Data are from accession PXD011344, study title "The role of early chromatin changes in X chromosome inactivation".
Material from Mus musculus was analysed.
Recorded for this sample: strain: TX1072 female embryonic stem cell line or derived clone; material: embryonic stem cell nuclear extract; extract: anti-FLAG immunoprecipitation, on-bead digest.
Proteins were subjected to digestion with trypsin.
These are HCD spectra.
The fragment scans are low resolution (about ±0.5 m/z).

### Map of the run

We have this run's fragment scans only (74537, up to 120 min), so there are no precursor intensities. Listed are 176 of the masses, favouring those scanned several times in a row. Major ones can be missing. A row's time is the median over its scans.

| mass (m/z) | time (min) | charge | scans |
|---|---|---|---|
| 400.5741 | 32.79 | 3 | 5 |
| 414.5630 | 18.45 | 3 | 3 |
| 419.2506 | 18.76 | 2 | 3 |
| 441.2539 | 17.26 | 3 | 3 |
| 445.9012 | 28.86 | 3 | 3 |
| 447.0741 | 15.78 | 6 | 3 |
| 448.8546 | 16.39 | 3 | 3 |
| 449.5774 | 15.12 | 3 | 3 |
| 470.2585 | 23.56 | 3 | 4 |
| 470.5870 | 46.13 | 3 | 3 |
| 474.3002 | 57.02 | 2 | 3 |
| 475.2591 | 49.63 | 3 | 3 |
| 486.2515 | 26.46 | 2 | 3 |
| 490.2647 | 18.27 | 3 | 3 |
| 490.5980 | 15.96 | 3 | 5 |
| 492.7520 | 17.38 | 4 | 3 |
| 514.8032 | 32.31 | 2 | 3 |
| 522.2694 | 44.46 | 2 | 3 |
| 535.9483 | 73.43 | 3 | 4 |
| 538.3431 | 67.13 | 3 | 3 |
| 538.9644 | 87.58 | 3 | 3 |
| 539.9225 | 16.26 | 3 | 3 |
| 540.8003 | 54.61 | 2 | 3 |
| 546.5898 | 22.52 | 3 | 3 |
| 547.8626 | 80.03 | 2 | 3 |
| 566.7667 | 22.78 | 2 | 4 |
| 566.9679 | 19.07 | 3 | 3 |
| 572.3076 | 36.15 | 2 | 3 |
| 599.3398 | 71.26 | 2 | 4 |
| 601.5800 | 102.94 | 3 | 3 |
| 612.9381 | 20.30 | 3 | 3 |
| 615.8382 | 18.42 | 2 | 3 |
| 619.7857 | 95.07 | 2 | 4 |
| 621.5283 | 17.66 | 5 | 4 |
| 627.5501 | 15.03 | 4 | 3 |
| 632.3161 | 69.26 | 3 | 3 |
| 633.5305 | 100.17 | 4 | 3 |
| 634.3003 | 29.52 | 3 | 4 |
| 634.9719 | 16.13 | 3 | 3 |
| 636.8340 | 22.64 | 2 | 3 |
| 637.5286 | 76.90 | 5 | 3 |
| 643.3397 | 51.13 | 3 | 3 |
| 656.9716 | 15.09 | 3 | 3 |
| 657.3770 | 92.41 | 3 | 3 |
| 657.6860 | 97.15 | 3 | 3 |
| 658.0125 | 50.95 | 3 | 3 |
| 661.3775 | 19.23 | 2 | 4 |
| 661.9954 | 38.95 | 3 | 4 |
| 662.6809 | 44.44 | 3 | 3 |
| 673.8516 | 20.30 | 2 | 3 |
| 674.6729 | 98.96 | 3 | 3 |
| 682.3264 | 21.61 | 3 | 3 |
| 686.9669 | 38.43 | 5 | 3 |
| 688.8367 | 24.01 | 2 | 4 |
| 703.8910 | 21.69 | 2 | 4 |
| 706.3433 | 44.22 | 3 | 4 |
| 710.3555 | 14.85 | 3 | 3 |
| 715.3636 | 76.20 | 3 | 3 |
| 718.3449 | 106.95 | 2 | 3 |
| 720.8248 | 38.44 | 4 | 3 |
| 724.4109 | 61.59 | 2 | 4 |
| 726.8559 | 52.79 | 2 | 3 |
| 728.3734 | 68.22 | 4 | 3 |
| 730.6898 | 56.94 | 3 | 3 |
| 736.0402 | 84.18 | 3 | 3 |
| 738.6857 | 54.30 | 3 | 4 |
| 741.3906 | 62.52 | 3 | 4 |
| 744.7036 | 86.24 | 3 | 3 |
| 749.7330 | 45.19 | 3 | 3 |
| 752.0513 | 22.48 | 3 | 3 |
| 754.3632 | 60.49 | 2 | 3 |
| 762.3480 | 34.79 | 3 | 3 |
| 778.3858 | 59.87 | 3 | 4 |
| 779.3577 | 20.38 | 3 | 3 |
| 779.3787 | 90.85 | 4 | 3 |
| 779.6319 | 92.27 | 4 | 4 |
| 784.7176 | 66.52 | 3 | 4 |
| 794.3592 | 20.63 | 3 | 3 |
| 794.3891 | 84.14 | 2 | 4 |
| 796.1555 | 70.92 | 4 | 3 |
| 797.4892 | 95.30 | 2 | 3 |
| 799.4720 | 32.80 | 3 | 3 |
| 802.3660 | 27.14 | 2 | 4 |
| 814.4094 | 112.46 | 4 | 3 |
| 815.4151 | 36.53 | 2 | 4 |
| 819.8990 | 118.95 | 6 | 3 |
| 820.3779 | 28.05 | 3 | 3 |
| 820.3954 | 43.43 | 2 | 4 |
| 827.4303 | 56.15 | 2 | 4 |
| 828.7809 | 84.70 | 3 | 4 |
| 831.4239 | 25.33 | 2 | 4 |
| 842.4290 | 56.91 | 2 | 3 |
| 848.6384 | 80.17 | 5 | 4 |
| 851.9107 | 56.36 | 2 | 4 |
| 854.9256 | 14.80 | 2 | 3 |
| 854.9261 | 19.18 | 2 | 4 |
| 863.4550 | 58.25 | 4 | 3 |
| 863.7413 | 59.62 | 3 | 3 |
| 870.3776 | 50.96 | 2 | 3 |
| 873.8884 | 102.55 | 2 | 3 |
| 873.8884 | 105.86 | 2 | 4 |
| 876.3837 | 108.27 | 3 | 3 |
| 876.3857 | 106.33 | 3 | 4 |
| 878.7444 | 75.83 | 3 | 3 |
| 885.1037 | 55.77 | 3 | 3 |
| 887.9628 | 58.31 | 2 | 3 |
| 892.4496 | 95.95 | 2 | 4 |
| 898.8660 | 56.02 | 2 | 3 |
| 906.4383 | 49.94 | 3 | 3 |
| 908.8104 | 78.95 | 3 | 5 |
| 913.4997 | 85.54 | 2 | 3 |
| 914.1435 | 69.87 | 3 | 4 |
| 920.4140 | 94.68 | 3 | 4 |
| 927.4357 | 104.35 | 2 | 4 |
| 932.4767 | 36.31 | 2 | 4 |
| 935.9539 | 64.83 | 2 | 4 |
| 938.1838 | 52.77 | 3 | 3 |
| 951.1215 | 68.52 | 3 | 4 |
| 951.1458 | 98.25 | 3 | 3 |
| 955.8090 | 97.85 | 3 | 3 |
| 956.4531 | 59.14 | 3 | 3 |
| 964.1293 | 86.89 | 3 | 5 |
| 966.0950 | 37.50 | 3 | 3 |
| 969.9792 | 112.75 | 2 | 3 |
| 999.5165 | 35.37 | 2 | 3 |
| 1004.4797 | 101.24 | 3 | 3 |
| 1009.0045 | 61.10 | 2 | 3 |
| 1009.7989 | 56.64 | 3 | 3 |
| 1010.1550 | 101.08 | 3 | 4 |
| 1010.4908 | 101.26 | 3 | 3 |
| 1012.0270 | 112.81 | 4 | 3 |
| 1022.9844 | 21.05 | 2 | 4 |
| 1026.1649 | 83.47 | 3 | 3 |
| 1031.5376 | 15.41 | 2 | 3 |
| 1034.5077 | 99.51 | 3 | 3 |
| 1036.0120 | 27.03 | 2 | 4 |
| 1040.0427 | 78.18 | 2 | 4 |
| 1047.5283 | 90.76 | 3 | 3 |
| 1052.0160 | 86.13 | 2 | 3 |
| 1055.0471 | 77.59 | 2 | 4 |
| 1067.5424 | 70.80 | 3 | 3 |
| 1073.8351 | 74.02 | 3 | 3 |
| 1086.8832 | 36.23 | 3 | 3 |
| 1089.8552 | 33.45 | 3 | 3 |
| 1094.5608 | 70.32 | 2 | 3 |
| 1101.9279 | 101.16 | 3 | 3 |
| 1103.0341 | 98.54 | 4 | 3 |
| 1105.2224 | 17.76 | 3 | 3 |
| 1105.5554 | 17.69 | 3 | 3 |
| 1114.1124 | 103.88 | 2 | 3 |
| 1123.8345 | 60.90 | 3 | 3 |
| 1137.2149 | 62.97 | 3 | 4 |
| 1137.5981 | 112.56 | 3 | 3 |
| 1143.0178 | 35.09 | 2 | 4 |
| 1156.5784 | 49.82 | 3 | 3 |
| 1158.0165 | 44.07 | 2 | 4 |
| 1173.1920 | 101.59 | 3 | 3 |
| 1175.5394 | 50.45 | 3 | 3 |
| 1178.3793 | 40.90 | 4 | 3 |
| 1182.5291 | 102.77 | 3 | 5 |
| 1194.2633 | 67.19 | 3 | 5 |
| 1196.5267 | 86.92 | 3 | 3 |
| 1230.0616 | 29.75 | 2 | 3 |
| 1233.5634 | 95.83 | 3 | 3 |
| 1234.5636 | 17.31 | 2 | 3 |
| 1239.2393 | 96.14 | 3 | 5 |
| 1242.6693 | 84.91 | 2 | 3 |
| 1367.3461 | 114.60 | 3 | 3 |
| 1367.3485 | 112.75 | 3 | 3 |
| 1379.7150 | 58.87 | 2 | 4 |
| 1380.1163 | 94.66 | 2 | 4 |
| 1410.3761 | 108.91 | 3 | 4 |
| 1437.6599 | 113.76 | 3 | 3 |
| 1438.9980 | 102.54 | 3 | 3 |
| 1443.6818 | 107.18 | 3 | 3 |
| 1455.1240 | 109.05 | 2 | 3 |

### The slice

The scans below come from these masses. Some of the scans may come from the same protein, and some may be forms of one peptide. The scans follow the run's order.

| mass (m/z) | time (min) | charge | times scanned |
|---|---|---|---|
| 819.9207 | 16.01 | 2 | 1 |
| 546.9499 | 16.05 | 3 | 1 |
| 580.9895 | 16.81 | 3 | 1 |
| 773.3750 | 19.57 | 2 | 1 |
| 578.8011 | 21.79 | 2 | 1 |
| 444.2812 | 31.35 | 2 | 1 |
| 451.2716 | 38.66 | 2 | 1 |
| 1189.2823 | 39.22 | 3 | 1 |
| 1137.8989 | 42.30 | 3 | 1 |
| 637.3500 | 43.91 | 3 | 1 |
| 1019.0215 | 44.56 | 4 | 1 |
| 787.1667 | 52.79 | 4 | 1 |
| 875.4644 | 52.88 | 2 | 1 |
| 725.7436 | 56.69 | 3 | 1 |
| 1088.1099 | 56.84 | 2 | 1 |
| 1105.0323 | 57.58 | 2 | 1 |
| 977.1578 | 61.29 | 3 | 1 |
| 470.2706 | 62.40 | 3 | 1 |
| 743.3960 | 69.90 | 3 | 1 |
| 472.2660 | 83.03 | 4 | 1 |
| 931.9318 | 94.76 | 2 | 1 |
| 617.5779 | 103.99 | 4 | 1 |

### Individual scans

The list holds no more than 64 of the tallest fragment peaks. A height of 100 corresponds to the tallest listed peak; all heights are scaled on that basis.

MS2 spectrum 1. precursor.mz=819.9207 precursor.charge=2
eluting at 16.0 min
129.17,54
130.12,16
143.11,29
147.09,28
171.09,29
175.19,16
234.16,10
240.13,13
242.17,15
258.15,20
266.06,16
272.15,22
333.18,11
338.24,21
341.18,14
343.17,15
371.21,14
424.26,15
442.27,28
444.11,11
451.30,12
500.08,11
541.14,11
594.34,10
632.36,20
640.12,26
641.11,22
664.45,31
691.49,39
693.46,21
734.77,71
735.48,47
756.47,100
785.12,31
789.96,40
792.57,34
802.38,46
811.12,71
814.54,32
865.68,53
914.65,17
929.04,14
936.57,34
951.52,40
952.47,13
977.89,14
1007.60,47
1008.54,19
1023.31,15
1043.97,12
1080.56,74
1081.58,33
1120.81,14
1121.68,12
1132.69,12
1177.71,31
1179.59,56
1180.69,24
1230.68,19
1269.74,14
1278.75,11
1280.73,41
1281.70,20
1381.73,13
Top candidate: AVSTTVEEENKLYR (firm)
From: Abnormal spindle-like microcephaly-associated protein homolog (Aspm, Q8CJ27)
Assigned peaks: a2 143.11 | b2 171.09 | y1 175.19 | b3-H2O 240.13 | b3 258.15 | y2 338.24 | b4-H2O 341.18 | b5-H2O 442.27 | y3 451.30 | y11 2+ 691.49 | y5 693.46 | y12 2+ 734.77 | parent-H2O 2+ 811.12 | y7 951.52 | y7 isotope 952.47 | y8 1080.56 | y8 isotope 1081.58 | y9 1179.59 | y9 isotope 1180.69 | y10 1280.73 | y10 isotope 1281.70 | y11 1381.73

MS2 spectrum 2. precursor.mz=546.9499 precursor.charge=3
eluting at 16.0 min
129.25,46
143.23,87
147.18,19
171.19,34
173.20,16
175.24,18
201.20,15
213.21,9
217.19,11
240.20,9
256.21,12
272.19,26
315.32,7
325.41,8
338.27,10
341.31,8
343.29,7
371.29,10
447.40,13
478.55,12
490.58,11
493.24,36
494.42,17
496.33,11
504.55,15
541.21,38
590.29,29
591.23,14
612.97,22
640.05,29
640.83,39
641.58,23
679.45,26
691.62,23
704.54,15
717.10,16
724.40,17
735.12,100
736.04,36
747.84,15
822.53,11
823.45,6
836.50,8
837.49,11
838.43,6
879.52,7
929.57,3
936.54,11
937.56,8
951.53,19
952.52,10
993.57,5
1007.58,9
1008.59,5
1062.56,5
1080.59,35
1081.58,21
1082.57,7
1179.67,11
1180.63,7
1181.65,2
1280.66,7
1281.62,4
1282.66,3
Same neutral mass as scan 1, at another charge and at about the same time. Shared peaks include scan 1's y1, y2, y7, y8, y9, y10, y11 2+ and y12 2+.
Top candidate: AVSTTVEEENKLYR (firm)
From: Abnormal spindle-like microcephaly-associated protein homolog (Aspm, Q8CJ27)
Assigned peaks: a2 143.23 | b2 171.19 | y1 175.24 | b3-H2O 240.20 | y2 338.27 | b4-H2O 341.31 | y12 3+ 490.58 | y9 2+ 590.29 | y10 2+ 640.83 | y11 2+ 691.62 | y12 2+ 735.12 | y6 822.53 | y6 isotope 823.45 | y7 951.53 | y7 isotope 952.52 | y8-H2O 1062.56 | y8 1080.59 | y8 isotope 1081.58 | y9 1179.67 | y9 isotope 1180.63 | y10 1280.66 | y10 isotope 1281.62

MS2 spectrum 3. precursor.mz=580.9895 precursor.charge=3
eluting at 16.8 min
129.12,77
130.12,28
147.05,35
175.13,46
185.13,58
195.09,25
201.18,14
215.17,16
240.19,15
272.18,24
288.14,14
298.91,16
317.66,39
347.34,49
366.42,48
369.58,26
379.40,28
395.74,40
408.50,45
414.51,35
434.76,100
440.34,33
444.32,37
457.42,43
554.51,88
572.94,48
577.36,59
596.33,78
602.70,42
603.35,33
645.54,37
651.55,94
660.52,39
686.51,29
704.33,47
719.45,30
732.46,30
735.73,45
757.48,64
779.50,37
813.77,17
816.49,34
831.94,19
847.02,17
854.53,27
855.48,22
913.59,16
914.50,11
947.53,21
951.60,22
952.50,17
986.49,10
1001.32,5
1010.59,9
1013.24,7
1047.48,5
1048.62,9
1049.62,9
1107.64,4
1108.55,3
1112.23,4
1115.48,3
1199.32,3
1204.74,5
Top candidate: SPSPAPPPPPPPPPPRR (good) or RSPSPAPPPPPPPPPPR (speculative)
From: Serine/arginine repetitive matrix protein 1 (Srrm1, Q52KI8)
Assigned peaks, assuming the first: y1 175.13 | b2 185.13 | b3 272.18 | b8 2+ 366.42 | b9 2+ 414.51 | y12 3+ 434.76 | b5 440.34 | y8 2+ 457.42 | y10 2+ 554.51 | y11 2+ 602.70 | y12 2+ 651.55 | y6 719.45 | y14 2+ 735.73 | y7 816.49 | y8 913.59 | y8 isotope 914.50 | y9 1010.59 | y10 1107.64 | y10 isotope 1108.55 | y11 1204.74

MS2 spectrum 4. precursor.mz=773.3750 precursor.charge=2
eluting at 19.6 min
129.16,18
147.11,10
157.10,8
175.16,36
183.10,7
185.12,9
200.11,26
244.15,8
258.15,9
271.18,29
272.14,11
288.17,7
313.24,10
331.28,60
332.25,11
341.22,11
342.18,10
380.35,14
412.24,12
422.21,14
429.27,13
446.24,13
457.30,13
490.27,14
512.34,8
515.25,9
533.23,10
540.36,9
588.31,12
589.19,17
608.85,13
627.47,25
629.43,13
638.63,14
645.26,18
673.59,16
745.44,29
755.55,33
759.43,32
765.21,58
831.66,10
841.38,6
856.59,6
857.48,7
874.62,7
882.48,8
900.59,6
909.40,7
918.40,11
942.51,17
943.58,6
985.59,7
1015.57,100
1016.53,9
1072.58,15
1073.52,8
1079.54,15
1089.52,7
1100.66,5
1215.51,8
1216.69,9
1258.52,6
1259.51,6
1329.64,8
Top candidate: AQAWSQDIAEDRR (firm)
From: Cullin-7 (Cul7, Q8VE73)
Assigned peaks: y1-H2O 157.10 | y1 175.16 | b2-NH3 183.10 | b2 200.11 | b3 271.18 | y2-H2O 313.24 | y2 331.28 | y6 2+ 380.35 | a4 or y3-NH3 429.27 | y3 446.24 | b4 457.30 | y5-NH3 or y10-H2O 2+ 629.43 | y10 2+ 638.63 | y6 759.43 | parent-NH3 2+ 765.21 | y7-H2O 856.59 | y7-NH3 857.48 | y7 874.62 | b8-H2O 882.48 | b8 900.59 | y8-NH3 985.59 | y9-NH3 or a10 1072.58 | y9 1089.52 | b10 1100.66 | b11 1215.51 | y10-NH3 1258.52 | y10-NH3 isotope 1259.51 | y11-NH3 1329.64

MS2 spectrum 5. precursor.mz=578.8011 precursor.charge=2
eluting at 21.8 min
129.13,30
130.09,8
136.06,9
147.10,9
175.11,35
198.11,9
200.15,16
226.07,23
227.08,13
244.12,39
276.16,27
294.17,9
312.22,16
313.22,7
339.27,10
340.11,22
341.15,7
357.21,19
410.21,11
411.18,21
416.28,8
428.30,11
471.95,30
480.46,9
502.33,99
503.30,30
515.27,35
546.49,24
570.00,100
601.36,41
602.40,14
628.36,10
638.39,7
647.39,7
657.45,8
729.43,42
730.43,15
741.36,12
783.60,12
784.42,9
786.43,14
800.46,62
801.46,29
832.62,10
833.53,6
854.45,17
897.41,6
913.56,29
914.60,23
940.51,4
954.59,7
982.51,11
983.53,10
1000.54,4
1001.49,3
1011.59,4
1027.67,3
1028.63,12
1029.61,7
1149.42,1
Top candidate: QDIAQVPETR (firm)
From: Zinc finger protein 655 (Znf655, Q9CZP3)
Assigned peaks: y1 175.11 | b2-H2O 226.07 | b2 244.12 | y2 276.16 | b3-H2O 339.27 | b3-NH3 340.11 | b3 357.21 | b4-H2O 410.21 | b4-NH3 411.18 | b4 428.30 | y4 502.33 | y4 isotope 503.30 | y9 2+ 515.27 | parent-H2O 2+ 570.00 | y5 601.36 | y5 isotope 602.40 | b6-NH3 638.39 | y6 729.43 | y6 isotope 730.43 | y7 800.46 | y7 isotope 801.46 | y8 913.56 | a9 954.59 | b9 982.51 | y9-NH3 1011.59 | y9 1028.63 | y9 isotope 1029.61

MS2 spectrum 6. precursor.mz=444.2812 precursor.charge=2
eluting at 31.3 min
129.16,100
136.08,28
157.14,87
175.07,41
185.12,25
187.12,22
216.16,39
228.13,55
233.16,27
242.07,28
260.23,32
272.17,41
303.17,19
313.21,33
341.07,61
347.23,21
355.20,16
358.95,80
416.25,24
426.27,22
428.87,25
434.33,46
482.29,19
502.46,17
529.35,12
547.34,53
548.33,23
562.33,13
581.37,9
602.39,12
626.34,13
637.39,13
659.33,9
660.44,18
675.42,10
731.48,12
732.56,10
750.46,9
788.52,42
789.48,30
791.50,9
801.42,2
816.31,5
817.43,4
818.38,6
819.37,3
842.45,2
Top candidate: VGAIISSKI (firm)
From: Disintegrin and metalloproteinase domain-containing protein 19 (Adam19, O35674)
Assigned peaks: a2 129.16 | b2 157.14 | b3 228.13 | y2 260.23 | y3 347.23 | y4-H2O 416.25 | y4 434.33 | y5-H2O 529.35 | y5 547.34 | y5 isotope 548.33 | y6 660.44 | y7 731.48 | y8 788.52

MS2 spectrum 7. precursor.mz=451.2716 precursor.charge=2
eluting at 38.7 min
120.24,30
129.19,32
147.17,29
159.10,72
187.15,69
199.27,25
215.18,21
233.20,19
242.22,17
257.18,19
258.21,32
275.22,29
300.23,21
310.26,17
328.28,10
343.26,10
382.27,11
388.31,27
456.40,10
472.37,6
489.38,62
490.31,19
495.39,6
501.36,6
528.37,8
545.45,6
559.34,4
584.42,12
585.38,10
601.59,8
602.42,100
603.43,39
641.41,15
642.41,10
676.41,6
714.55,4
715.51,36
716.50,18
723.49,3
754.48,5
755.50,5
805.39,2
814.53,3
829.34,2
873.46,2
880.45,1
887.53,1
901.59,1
Top candidate: DAILTLQK (firm)
From: Abnormal spindle-like microcephaly-associated protein homolog (Aspm, Q8CJ27)
Assigned peaks: y1-H2O 129.19 | y1 147.17 | a2 159.10 | b2 187.15 | y2-H2O 257.18 | y2-NH3 258.21 | y2 275.22 | b3 300.23 | y3 388.31 | y4-NH3 472.37 | y4 489.38 | y4 isotope 490.31 | y5-H2O 584.42 | y5 602.42 | y5 isotope 603.43 | y6 715.51 | y6 isotope 716.50 | b7 755.50

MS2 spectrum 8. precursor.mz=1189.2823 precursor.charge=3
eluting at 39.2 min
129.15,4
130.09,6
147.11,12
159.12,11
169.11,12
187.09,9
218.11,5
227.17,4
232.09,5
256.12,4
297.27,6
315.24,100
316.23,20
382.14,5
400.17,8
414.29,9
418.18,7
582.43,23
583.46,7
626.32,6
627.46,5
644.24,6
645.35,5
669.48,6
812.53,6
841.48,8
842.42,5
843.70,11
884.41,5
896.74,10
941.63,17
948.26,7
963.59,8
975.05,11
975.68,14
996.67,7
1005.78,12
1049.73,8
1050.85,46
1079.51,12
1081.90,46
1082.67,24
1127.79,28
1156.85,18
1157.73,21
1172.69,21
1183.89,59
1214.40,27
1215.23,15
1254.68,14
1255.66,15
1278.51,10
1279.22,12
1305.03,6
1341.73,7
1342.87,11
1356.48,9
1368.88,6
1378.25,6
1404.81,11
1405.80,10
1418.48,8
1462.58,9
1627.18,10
Top candidate: SVSGSPEPAAKKPPAPPSPVQSQSPSTNWSPAVPAK (firm)
From: Serine/arginine repetitive matrix protein 1 (Srrm1, Q52KI8)
Assigned peaks: y1-H2O 129.15 | y1-NH3 130.09 | y1 147.11 | immonium W 159.12 | b2-H2O 169.11 | b2 187.09 | y2 218.11 | b3-H2O 256.12 | y3-H2O 297.27 | y3 315.24 | b5-H2O 400.17 | y4 414.29 | b5 418.18 | y6 582.43 | y6 isotope 583.46 | b7-H2O 626.32 | b7 644.24 | y7 669.48 | b9 812.53 | b18 2+ 843.70 | b20 2+ 941.63 | y29 3+ 975.05 | y19-H2O 2+ 975.68 | b21-H2O 2+ 996.67 | b21 2+ 1005.78 | y32 3+ 1079.51 | y21 2+ 1081.90 | b24 2+ or y23-H2O 2+ 1156.85 | y11 1157.73 | y24 2+ 1214.40 | y12 1254.68 | y25 2+ 1278.51 | y13 1341.73 | b28 2+ 1356.48 | y27-H2O 2+ 1368.88 | b15 1404.81 | b15 isotope 1405.80

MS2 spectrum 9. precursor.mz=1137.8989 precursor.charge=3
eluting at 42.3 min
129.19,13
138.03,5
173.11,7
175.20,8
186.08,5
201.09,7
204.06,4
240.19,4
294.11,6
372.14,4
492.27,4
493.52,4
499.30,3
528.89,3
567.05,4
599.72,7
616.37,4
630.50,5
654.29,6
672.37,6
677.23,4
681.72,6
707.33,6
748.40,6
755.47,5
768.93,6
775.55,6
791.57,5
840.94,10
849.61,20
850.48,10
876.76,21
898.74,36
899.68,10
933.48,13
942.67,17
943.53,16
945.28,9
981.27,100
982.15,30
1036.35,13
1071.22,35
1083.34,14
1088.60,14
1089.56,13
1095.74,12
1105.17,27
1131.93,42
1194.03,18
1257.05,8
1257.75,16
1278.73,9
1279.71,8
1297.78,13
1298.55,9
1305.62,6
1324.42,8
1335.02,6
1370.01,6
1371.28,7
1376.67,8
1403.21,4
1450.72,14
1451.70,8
Top candidate: TVSGPETPEPRPSDPGASSAEQLRKEGNELFK picked at isotope +1 (good)
From: Protein unc-45 homolog A (Unc45a, Q99KD5)
Assigned peaks: y1-H2O 129.19 | b2 201.09 | y3 2+ 204.06 | y2 294.11 | b7-H2O 654.29 | b7 672.37 | y6 707.33 | b9 898.74 | b9 isotope 899.68 | y18 2+ 981.27 | y30 3+ 1071.22 | parent-H2O 3+ 1131.93 | y23 2+ 1257.05 | b14 1450.72 | b14 isotope 1451.70

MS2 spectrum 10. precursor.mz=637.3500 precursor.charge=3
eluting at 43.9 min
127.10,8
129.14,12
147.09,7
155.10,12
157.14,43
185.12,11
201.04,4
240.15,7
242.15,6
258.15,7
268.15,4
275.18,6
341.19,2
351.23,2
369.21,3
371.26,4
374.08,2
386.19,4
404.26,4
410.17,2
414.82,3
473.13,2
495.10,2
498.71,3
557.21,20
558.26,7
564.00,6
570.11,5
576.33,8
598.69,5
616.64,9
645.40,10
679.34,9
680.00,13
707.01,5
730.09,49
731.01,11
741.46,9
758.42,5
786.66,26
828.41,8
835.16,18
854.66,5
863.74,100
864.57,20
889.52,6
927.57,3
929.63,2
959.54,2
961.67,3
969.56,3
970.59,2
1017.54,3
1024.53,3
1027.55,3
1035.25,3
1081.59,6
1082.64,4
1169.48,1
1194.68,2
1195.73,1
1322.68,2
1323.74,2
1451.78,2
Top candidate: AIGPLTSSRGPLDLQEQK (firm)
From: Cullin-7 (Cul7, Q8VE73)
Assigned peaks: y1-H2O 129.14 | y1 147.09 | a2 157.14 | b2 185.12 | b3 242.15 | y2-NH3 258.15 | y2 275.18 | y3-H2O 386.19 | y3 404.26 | y15 3+ 557.21 | y5 645.40 | y12 2+ 679.34 | y13 2+ 730.09 | y14 2+ 786.66 | y15 2+ 835.16 | y16 2+ 863.74 | y9 1027.55

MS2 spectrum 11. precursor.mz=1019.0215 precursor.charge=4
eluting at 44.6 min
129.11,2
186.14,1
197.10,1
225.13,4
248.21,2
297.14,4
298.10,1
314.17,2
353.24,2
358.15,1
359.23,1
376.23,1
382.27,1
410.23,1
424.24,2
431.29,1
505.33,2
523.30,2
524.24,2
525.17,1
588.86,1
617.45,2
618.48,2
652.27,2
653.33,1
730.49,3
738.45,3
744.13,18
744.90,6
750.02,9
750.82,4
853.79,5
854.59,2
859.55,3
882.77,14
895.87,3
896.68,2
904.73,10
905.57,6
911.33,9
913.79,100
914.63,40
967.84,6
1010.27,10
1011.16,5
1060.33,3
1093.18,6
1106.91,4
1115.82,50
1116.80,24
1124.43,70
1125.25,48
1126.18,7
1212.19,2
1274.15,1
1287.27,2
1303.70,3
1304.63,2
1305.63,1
Top candidate: no reliable match

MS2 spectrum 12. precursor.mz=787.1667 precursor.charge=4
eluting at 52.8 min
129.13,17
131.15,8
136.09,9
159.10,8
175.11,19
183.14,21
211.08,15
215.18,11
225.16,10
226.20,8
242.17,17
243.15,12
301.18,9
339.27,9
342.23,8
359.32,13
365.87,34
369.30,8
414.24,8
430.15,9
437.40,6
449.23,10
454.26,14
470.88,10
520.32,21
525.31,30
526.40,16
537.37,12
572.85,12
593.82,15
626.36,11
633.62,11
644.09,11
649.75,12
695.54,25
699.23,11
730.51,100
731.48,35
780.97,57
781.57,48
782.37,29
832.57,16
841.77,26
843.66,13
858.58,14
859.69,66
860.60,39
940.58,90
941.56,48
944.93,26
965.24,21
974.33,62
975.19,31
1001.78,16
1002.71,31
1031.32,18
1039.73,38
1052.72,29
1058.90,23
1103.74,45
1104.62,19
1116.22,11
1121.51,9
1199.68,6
Top candidate: LQNAAQHSGTLFKSPTPPAMQPLPLASQSK (firm)
From: Ras association (RalGDS/AF-6) and pleckstrin homology domains 1 (Raph1, F2Z3U3)
Assigned peaks: y1-H2O 129.13 | b2-NH3 or y4 2+ 225.16 | b2 242.17 | b3-NH3 339.27 | y7 2+ 365.87 | y4 449.23 | b9 2+ 454.26 | y9 2+ 470.88 | y5 520.32 | b17 3+ 593.82 | b6 626.36 | y6 633.62 | b13 2+ 699.23 | y7 730.51 | y7 isotope 731.48 | b16 2+ 841.77 | y8 843.66 | y9 940.58 | y9 isotope 941.56 | b19-H2O 2+ 965.24 | b19 2+ 974.33 | b20 2+ 1039.73 | b21 2+ 1103.74 | b11 1121.51 | y11 1199.68

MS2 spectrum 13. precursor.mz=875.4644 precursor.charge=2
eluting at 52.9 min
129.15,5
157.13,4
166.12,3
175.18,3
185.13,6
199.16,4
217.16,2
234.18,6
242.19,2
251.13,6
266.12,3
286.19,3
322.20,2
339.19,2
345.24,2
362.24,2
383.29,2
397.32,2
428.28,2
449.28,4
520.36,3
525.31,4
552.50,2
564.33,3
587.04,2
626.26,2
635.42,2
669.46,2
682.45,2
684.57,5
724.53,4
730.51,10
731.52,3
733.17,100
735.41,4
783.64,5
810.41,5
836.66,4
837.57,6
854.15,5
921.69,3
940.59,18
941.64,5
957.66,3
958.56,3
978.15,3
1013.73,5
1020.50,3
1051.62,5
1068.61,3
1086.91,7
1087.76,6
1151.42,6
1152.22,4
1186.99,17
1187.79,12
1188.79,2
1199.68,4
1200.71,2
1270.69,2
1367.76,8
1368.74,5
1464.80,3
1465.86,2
Compared with scan 12, the neutral mass is about 1395.72 Da lighter. The peaks in common include scan 12's y4, y5, y7, y9 and y11.
Top candidate: SPTPPAMQPLPLASQSK (firm)
From: Ras association (RalGDS/AF-6) and pleckstrin homology domains 1 (Raph1, F2Z3U3)
Assigned peaks: y1-H2O 129.15 | a2 157.13 | b2 185.13 | y2-NH3 217.16 | y2 234.18 | b3 286.19 | y3-NH3 345.24 | y3 362.24 | b4 383.29 | y4 449.28 | y5 520.36 | b7 682.45 | y13 2+ 684.57 | y7 730.51 | y7 isotope 731.52 | y14 2+ 733.17 | y15 2+ 783.64 | b8 810.41 | y9 940.59 | y9 isotope 941.64 | b10 1020.50 | y10-NH3 1051.62 | y10 1068.61 | y11 1199.68 | y11 isotope 1200.71 | y12 1270.69 | y13 1367.76 | y13 isotope 1368.74 | y14 1464.80 | y14 isotope 1465.86

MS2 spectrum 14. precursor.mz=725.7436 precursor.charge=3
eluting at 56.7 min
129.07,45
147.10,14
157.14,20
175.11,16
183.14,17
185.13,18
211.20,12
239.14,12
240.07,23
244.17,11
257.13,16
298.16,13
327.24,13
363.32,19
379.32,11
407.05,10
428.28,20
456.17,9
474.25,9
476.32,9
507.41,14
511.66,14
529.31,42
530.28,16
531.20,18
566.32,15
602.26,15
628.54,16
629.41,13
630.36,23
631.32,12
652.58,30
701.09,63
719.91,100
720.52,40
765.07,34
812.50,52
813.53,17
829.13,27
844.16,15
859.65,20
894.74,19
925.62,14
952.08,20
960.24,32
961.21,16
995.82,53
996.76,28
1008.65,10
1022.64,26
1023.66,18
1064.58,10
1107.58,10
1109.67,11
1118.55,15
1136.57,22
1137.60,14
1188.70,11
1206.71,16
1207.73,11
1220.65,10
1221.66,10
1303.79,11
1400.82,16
Top candidate: QQSFGVKPPPSPLSPVPSVVK (firm)
From: Ras association (RalGDS/AF-6) and pleckstrin homology domains 1 (Raph1, F2Z3U3)
Assigned peaks: y1-H2O 129.07 | y1 147.10 | b2-H2O 239.14 | b2-NH3 240.07 | b2 257.13 | y3-H2O or b3-NH3 327.24 | y7 2+ 363.32 | y8 2+ 407.05 | b4-NH3 474.25 | y5 529.31 | b5-NH3 531.20 | y6 628.54 | b6-NH3 630.36 | b6-NH3 isotope 631.32 | y13 2+ 652.58 | y14 2+ 701.09 | parent-H2O 3+ 719.91 | y15 2+ 765.07 | y8 812.50 | y8 isotope 813.53 | y9 925.62 | y19 2+ 960.24 | y10 1022.64 | y10 isotope 1023.66 | y11 1109.67 | y12 1206.71 | y12 isotope 1207.73 | y13 1303.79 | y14 1400.82

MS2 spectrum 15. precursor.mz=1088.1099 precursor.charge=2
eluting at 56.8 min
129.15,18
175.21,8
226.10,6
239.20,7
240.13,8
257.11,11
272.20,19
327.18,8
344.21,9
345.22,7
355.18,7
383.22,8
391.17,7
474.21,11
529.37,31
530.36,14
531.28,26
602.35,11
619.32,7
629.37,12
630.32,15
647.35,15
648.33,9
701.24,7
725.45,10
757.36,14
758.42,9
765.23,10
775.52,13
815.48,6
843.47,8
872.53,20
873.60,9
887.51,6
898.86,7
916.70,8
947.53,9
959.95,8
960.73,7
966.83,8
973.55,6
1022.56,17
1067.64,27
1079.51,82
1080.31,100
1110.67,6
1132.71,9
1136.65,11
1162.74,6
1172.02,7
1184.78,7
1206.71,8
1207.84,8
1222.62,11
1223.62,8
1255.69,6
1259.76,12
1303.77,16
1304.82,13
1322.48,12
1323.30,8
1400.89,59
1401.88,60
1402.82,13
The same neutral mass as scan 14, at another charge and at about the same time. Recurring here: that scan's y5, y10, y12, y13, y14, y14 2+, y15 2+ and y19 2+.
Top candidate: QQSFGVKPPPSPLSPVPSVVK (firm)
From: Ras association (RalGDS/AF-6) and pleckstrin homology domains 1 (Raph1, F2Z3U3)
Assigned peaks: y1-H2O 129.15 | b2-H2O 239.20 | b2-NH3 240.13 | b2 257.11 | b3-NH3 327.18 | b3 344.21 | b4-NH3 474.21 | y5 529.37 | b5-NH3 531.28 | a6 619.32 | b6-H2O 629.37 | b6-NH3 630.32 | b6 647.35 | y14 2+ 701.24 | y7 725.45 | b7-H2O 757.36 | y15 2+ 765.23 | b7 775.52 | b8 872.53 | b8 isotope 873.60 | y18 2+ 916.70 | y19 2+ 959.95 | y10 1022.56 | parent-H2O 2+ 1079.51 | b11-NH3 1136.65 | y12 1206.71 | y13 1303.77 | y13 isotope 1304.82 | y14 1400.89 | y14 isotope 1401.88

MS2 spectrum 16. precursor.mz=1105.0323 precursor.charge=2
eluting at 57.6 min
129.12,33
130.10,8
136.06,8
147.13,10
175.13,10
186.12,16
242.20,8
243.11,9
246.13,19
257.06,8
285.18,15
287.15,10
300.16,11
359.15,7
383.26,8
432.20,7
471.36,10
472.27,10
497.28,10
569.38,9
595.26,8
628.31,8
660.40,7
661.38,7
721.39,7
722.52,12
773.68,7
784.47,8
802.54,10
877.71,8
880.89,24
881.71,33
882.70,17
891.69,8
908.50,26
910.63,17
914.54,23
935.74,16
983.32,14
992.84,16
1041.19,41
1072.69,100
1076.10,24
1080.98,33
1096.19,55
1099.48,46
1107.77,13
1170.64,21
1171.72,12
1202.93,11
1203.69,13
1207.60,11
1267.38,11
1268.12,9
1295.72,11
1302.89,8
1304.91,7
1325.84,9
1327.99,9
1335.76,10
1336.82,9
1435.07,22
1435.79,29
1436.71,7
Top candidate: ESTEAGALDKSVLGEMETDVK (good)
From: Cullin-7 (Cul7, Q8VE73)
Assigned peaks: y1-H2O 129.12 | y1 147.13 | y2 246.13 | b3-H2O 300.16 | b7-H2O 628.31 | y6 722.52 | y14-H2O 2+ 773.68 | y8 908.50 | b11-NH3 1072.69 | parent-H2O 2+ 1096.19 | b12-H2O 1170.64 | b12-H2O isotope 1171.72 | y11 1207.60 | y12 1335.76 | y12 isotope 1336.82

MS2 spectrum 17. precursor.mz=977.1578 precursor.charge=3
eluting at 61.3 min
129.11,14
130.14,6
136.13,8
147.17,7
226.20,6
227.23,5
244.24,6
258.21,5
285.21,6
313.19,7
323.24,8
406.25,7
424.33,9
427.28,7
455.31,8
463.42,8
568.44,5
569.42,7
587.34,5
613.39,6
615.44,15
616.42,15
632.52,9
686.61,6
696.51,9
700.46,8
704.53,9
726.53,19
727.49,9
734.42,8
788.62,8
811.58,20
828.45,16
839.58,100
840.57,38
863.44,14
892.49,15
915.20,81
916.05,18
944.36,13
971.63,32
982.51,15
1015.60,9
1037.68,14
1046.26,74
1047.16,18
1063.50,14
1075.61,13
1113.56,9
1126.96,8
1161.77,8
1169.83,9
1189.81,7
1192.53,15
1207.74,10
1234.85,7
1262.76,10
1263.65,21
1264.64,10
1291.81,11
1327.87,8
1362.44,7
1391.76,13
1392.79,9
Top candidate: RGNVWLIPPQTYLQAEAEEGRNMEK (firm)
From: Cullin-7 (Cul7, Q8VE73)
Assigned peaks: a1 or y1-H2O 129.11 | immonium Y 136.13 | y1 147.17 | y2-H2O 258.21 | b4 427.28 | b5 613.39 | y12 2+ 696.51 | b12-H2O 2+ 704.53 | b6 726.53 | b6 isotope 727.49 | y6 734.42 | a7 811.58 | b7 839.58 | b7 isotope 840.57 | y7 863.44 | parent-H2O 3+ 971.63 | b9-H2O 1015.60 | y18 2+ 1046.26 | y9 1063.50 | b10 1161.77 | y10 1192.53 | a11 1234.85 | b11 1262.76 | y11 1263.65 | y11 isotope 1264.64 | b23 2+ 1327.87 | y12 1391.76 | y12 isotope 1392.79

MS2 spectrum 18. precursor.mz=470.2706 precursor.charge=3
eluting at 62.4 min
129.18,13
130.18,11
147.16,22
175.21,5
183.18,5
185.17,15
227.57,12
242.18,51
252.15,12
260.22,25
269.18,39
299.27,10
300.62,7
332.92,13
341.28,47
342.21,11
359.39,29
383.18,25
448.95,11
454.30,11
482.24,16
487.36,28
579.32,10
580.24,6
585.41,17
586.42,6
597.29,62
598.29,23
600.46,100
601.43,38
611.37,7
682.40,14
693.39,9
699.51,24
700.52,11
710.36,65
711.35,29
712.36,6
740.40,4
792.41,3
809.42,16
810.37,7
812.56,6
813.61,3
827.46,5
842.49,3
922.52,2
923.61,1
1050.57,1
Top candidate: MHNVDLVLQVLK (firm)
From: Abnormal spindle-like microcephaly-associated protein homolog (Aspm, Q8CJ27)
Assigned peaks: y1-H2O 129.18 | y1 147.16 | b2-NH3 252.15 | y2 260.22 | b2 269.18 | b5 2+ 299.27 | y5 2+ 300.62 | y3-H2O 341.28 | y3 359.39 | b3 383.18 | a4 454.30 | b4 482.24 | y4 487.36 | b5-H2O 579.32 | b5 597.29 | b5 isotope 598.29 | y5 600.46 | y5 isotope 601.43 | a6 or y6-NH3 682.40 | y6 699.51 | y6 isotope 700.52 | b6 710.36 | b6 isotope 711.35 | b7-NH3 792.41 | b7 809.42 | b7 isotope 810.37 | y7 812.56 | y7 isotope 813.61 | b8 922.52 | b8 isotope 923.61 | b9 1050.57

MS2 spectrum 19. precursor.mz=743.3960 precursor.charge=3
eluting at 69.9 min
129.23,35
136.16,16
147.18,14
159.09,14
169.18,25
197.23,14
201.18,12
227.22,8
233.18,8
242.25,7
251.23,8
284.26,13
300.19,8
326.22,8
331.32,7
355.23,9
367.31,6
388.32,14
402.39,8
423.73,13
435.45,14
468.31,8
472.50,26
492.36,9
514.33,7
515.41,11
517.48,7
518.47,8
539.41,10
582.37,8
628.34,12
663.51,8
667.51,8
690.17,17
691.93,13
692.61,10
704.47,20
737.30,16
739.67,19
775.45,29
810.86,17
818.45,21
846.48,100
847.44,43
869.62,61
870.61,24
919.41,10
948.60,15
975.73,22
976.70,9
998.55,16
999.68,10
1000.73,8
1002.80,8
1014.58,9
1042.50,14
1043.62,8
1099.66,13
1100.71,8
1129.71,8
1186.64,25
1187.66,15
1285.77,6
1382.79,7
Top candidate: RFSTPDAAPVSTEPAWLALAK (firm)
From: Capping protein-inhibiting regulator of actin dynamics (Cracd, Q5PR69)
Assigned peaks: a1 or y1-H2O 129.23 | y1 147.18 | immonium W 159.09 | y2-NH3 201.18 | y3 331.32 | b7 2+ 388.32 | y4 402.39 | b8 2+ 423.73 | y8 2+ 435.45 | b9 2+ 472.50 | b4 492.36 | y5 515.41 | y13 2+ 691.93 | b6 704.47 | b7 775.45 | a8 818.45 | b8 846.48 | b8 isotope 847.44 | y8 869.62 | y8 isotope 870.61 | y18 2+ 919.41 | y9 998.55 | y9 isotope 999.68 | b10 1042.50 | b10 isotope 1043.62 | y10 1099.66 | y10 isotope 1100.71 | b11 1129.71 | y11 1186.64 | y11 isotope 1187.66 | y12 1285.77 | y13 1382.79

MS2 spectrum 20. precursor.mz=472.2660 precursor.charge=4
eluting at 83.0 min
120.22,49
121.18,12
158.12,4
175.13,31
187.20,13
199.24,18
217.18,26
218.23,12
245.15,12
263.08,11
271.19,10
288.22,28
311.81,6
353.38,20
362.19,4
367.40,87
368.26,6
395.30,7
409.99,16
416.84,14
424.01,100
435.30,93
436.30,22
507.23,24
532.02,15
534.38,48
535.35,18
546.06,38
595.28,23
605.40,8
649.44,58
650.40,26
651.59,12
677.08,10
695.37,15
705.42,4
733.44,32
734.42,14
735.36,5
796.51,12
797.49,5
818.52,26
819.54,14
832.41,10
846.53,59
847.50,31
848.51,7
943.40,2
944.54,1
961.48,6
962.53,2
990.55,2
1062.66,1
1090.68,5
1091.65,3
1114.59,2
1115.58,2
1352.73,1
Top candidate: THRPIQIPFFDVFLR (firm)
From: Cullin-7 (Cul7, Q8VE73)
Assigned peaks: y1-NH3 158.12 | y1 175.13 | y2-NH3 271.19 | y2 288.22 | b6 2+ 367.40 | b3 395.30 | b7 2+ 424.01 | y3 435.30 | y3 isotope 436.30 | y4 534.38 | y4 isotope 535.35 | b9 2+ 546.06 | b5 605.40 | y5 649.44 | y5 isotope 650.40 | b11 2+ 677.08 | a6 705.42 | b6 733.44 | b6 isotope 734.42 | y6 796.51 | y6 isotope 797.49 | b7 846.53 | b7 isotope 847.50 | b9 1090.68 | b9 isotope 1091.65 | b11 1352.73

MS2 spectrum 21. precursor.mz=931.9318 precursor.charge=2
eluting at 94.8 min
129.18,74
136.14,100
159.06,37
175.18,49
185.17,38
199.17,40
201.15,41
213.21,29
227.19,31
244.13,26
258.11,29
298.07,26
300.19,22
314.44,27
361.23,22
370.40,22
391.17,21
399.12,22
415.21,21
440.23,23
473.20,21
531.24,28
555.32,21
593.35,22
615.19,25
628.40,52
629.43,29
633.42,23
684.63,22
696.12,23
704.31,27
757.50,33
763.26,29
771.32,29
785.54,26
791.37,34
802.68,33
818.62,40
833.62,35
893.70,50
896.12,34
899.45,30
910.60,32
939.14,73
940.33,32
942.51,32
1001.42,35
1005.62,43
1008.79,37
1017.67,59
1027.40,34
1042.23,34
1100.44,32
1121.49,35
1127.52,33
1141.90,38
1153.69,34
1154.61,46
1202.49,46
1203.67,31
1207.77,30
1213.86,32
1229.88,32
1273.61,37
Top candidate: none found

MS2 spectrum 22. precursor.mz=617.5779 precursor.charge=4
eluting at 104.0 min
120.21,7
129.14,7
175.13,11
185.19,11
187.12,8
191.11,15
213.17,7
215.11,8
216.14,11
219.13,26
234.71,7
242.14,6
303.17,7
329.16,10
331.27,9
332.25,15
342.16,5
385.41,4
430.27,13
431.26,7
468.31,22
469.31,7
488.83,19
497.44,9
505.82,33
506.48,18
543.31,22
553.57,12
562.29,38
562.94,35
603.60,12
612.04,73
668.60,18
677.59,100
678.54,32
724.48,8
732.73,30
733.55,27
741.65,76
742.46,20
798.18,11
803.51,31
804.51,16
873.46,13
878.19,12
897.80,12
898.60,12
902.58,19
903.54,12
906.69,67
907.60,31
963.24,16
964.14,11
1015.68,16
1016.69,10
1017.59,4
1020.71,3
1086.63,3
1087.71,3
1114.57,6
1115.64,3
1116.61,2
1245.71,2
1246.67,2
Top candidate: LTTNILGGCIQMVLGQIEDHRR (firm)
From: Cullin-7 (Cul7, Q8VE73)
Assigned peaks: y1 175.13 | a2 187.12 | b2 215.11 | y3 2+ 234.71 | y2 331.27 | b4 430.27 | y3 468.31 | y3 isotope 469.31 | y8 2+ 505.82 | b5 543.31 | y9 2+ 562.29 | y10 2+ 612.04 | y11-H2O 2+ 668.60 | y11 2+ 677.59 | y12 2+ 741.65 | y13 2+ 798.18 | b9 873.46 | y15 2+ 878.19 | y16 2+ 906.69 | y17 2+ 963.24 | b11 1114.57 | b11 isotope 1115.64 | b12 1245.71

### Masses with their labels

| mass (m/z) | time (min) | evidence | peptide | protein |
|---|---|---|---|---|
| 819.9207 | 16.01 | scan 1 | AVSTTVEEENKLYR | Aspm |
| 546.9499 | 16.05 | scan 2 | AVSTTVEEENKLYR | Aspm |
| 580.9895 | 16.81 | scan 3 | SPSPAPPPPPPPPPPRR | Srrm1 |
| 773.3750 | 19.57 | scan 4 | AQAWSQDIAEDRR | Cul7 |
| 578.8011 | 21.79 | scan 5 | QDIAQVPETR | Znf655 |
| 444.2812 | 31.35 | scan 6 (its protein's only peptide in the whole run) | VGAIISSKI | Adam19 (rests on one peptide) |
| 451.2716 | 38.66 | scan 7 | DAILTLQK | Aspm |
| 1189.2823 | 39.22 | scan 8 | SVSGSPEPAAKKPPAPPSPVQSQSPSTNWSPAVPAK | Srrm1 |
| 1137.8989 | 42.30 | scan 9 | TVSGPETPEPRPSDPGASSAEQLRKEGNELFK picked at isotope +1 | Unc45a |
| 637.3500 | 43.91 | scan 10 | AIGPLTSSRGPLDLQEQK | Cul7 |
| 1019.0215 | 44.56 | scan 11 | unknown | - |
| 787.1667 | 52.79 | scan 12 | LQNAAQHSGTLFKSPTPPAMQPLPLASQSK | Raph1 |
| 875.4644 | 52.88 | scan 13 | SPTPPAMQPLPLASQSK | Raph1 |
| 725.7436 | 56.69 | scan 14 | QQSFGVKPPPSPLSPVPSVVK | Raph1 |
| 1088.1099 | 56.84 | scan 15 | QQSFGVKPPPSPLSPVPSVVK | Raph1 |
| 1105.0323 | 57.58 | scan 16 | ESTEAGALDKSVLGEMETDVK | Cul7 |
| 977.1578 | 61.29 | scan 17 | RGNVWLIPPQTYLQAEAEEGRNMEK | Cul7 |
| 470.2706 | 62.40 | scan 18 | MHNVDLVLQVLK | Aspm |
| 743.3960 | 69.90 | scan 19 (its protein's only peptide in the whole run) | RFSTPDAAPVSTEPAWLALAK | Cracd (rests on one peptide) |
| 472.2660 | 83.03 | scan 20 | THRPIQIPFFDVFLR | Cul7 |
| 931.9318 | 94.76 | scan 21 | unknown | - |
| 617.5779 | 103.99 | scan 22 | LTTNILGGCIQMVLGQIEDHRR | Cul7 |

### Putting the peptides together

- Scans 1, 2, 7 and 18: 3 peptides of Abnormal spindle-like microcephaly-associated protein homolog (Aspm, Q8CJ27). These scans cover residues 974-985, 1479-1486 and 2883-2896 of its 3122 residues.
- Scans 3 and 8: 2 peptides of Serine/arginine repetitive matrix protein 1 (Srrm1, Q52KI8). These scans cover residues 572-588 and 793-828 of its 946 residues.
- Scans 4, 10, 16, 17, 20 and 22: 6 peptides of Cullin-7 (Cul7, Q8VE73). These scans cover residues 93-113, 768-804, 972-984, 1492-1509 and 1529-1553 of its 1689 residues.
- Scans 12, 13, 14 and 15: 3 peptides of Ras association (RalGDS/AF-6) and pleckstrin homology domains 1 (Raph1, F2Z3U3). These scans cover residues 674-703 and 848-868 of its 1266 residues.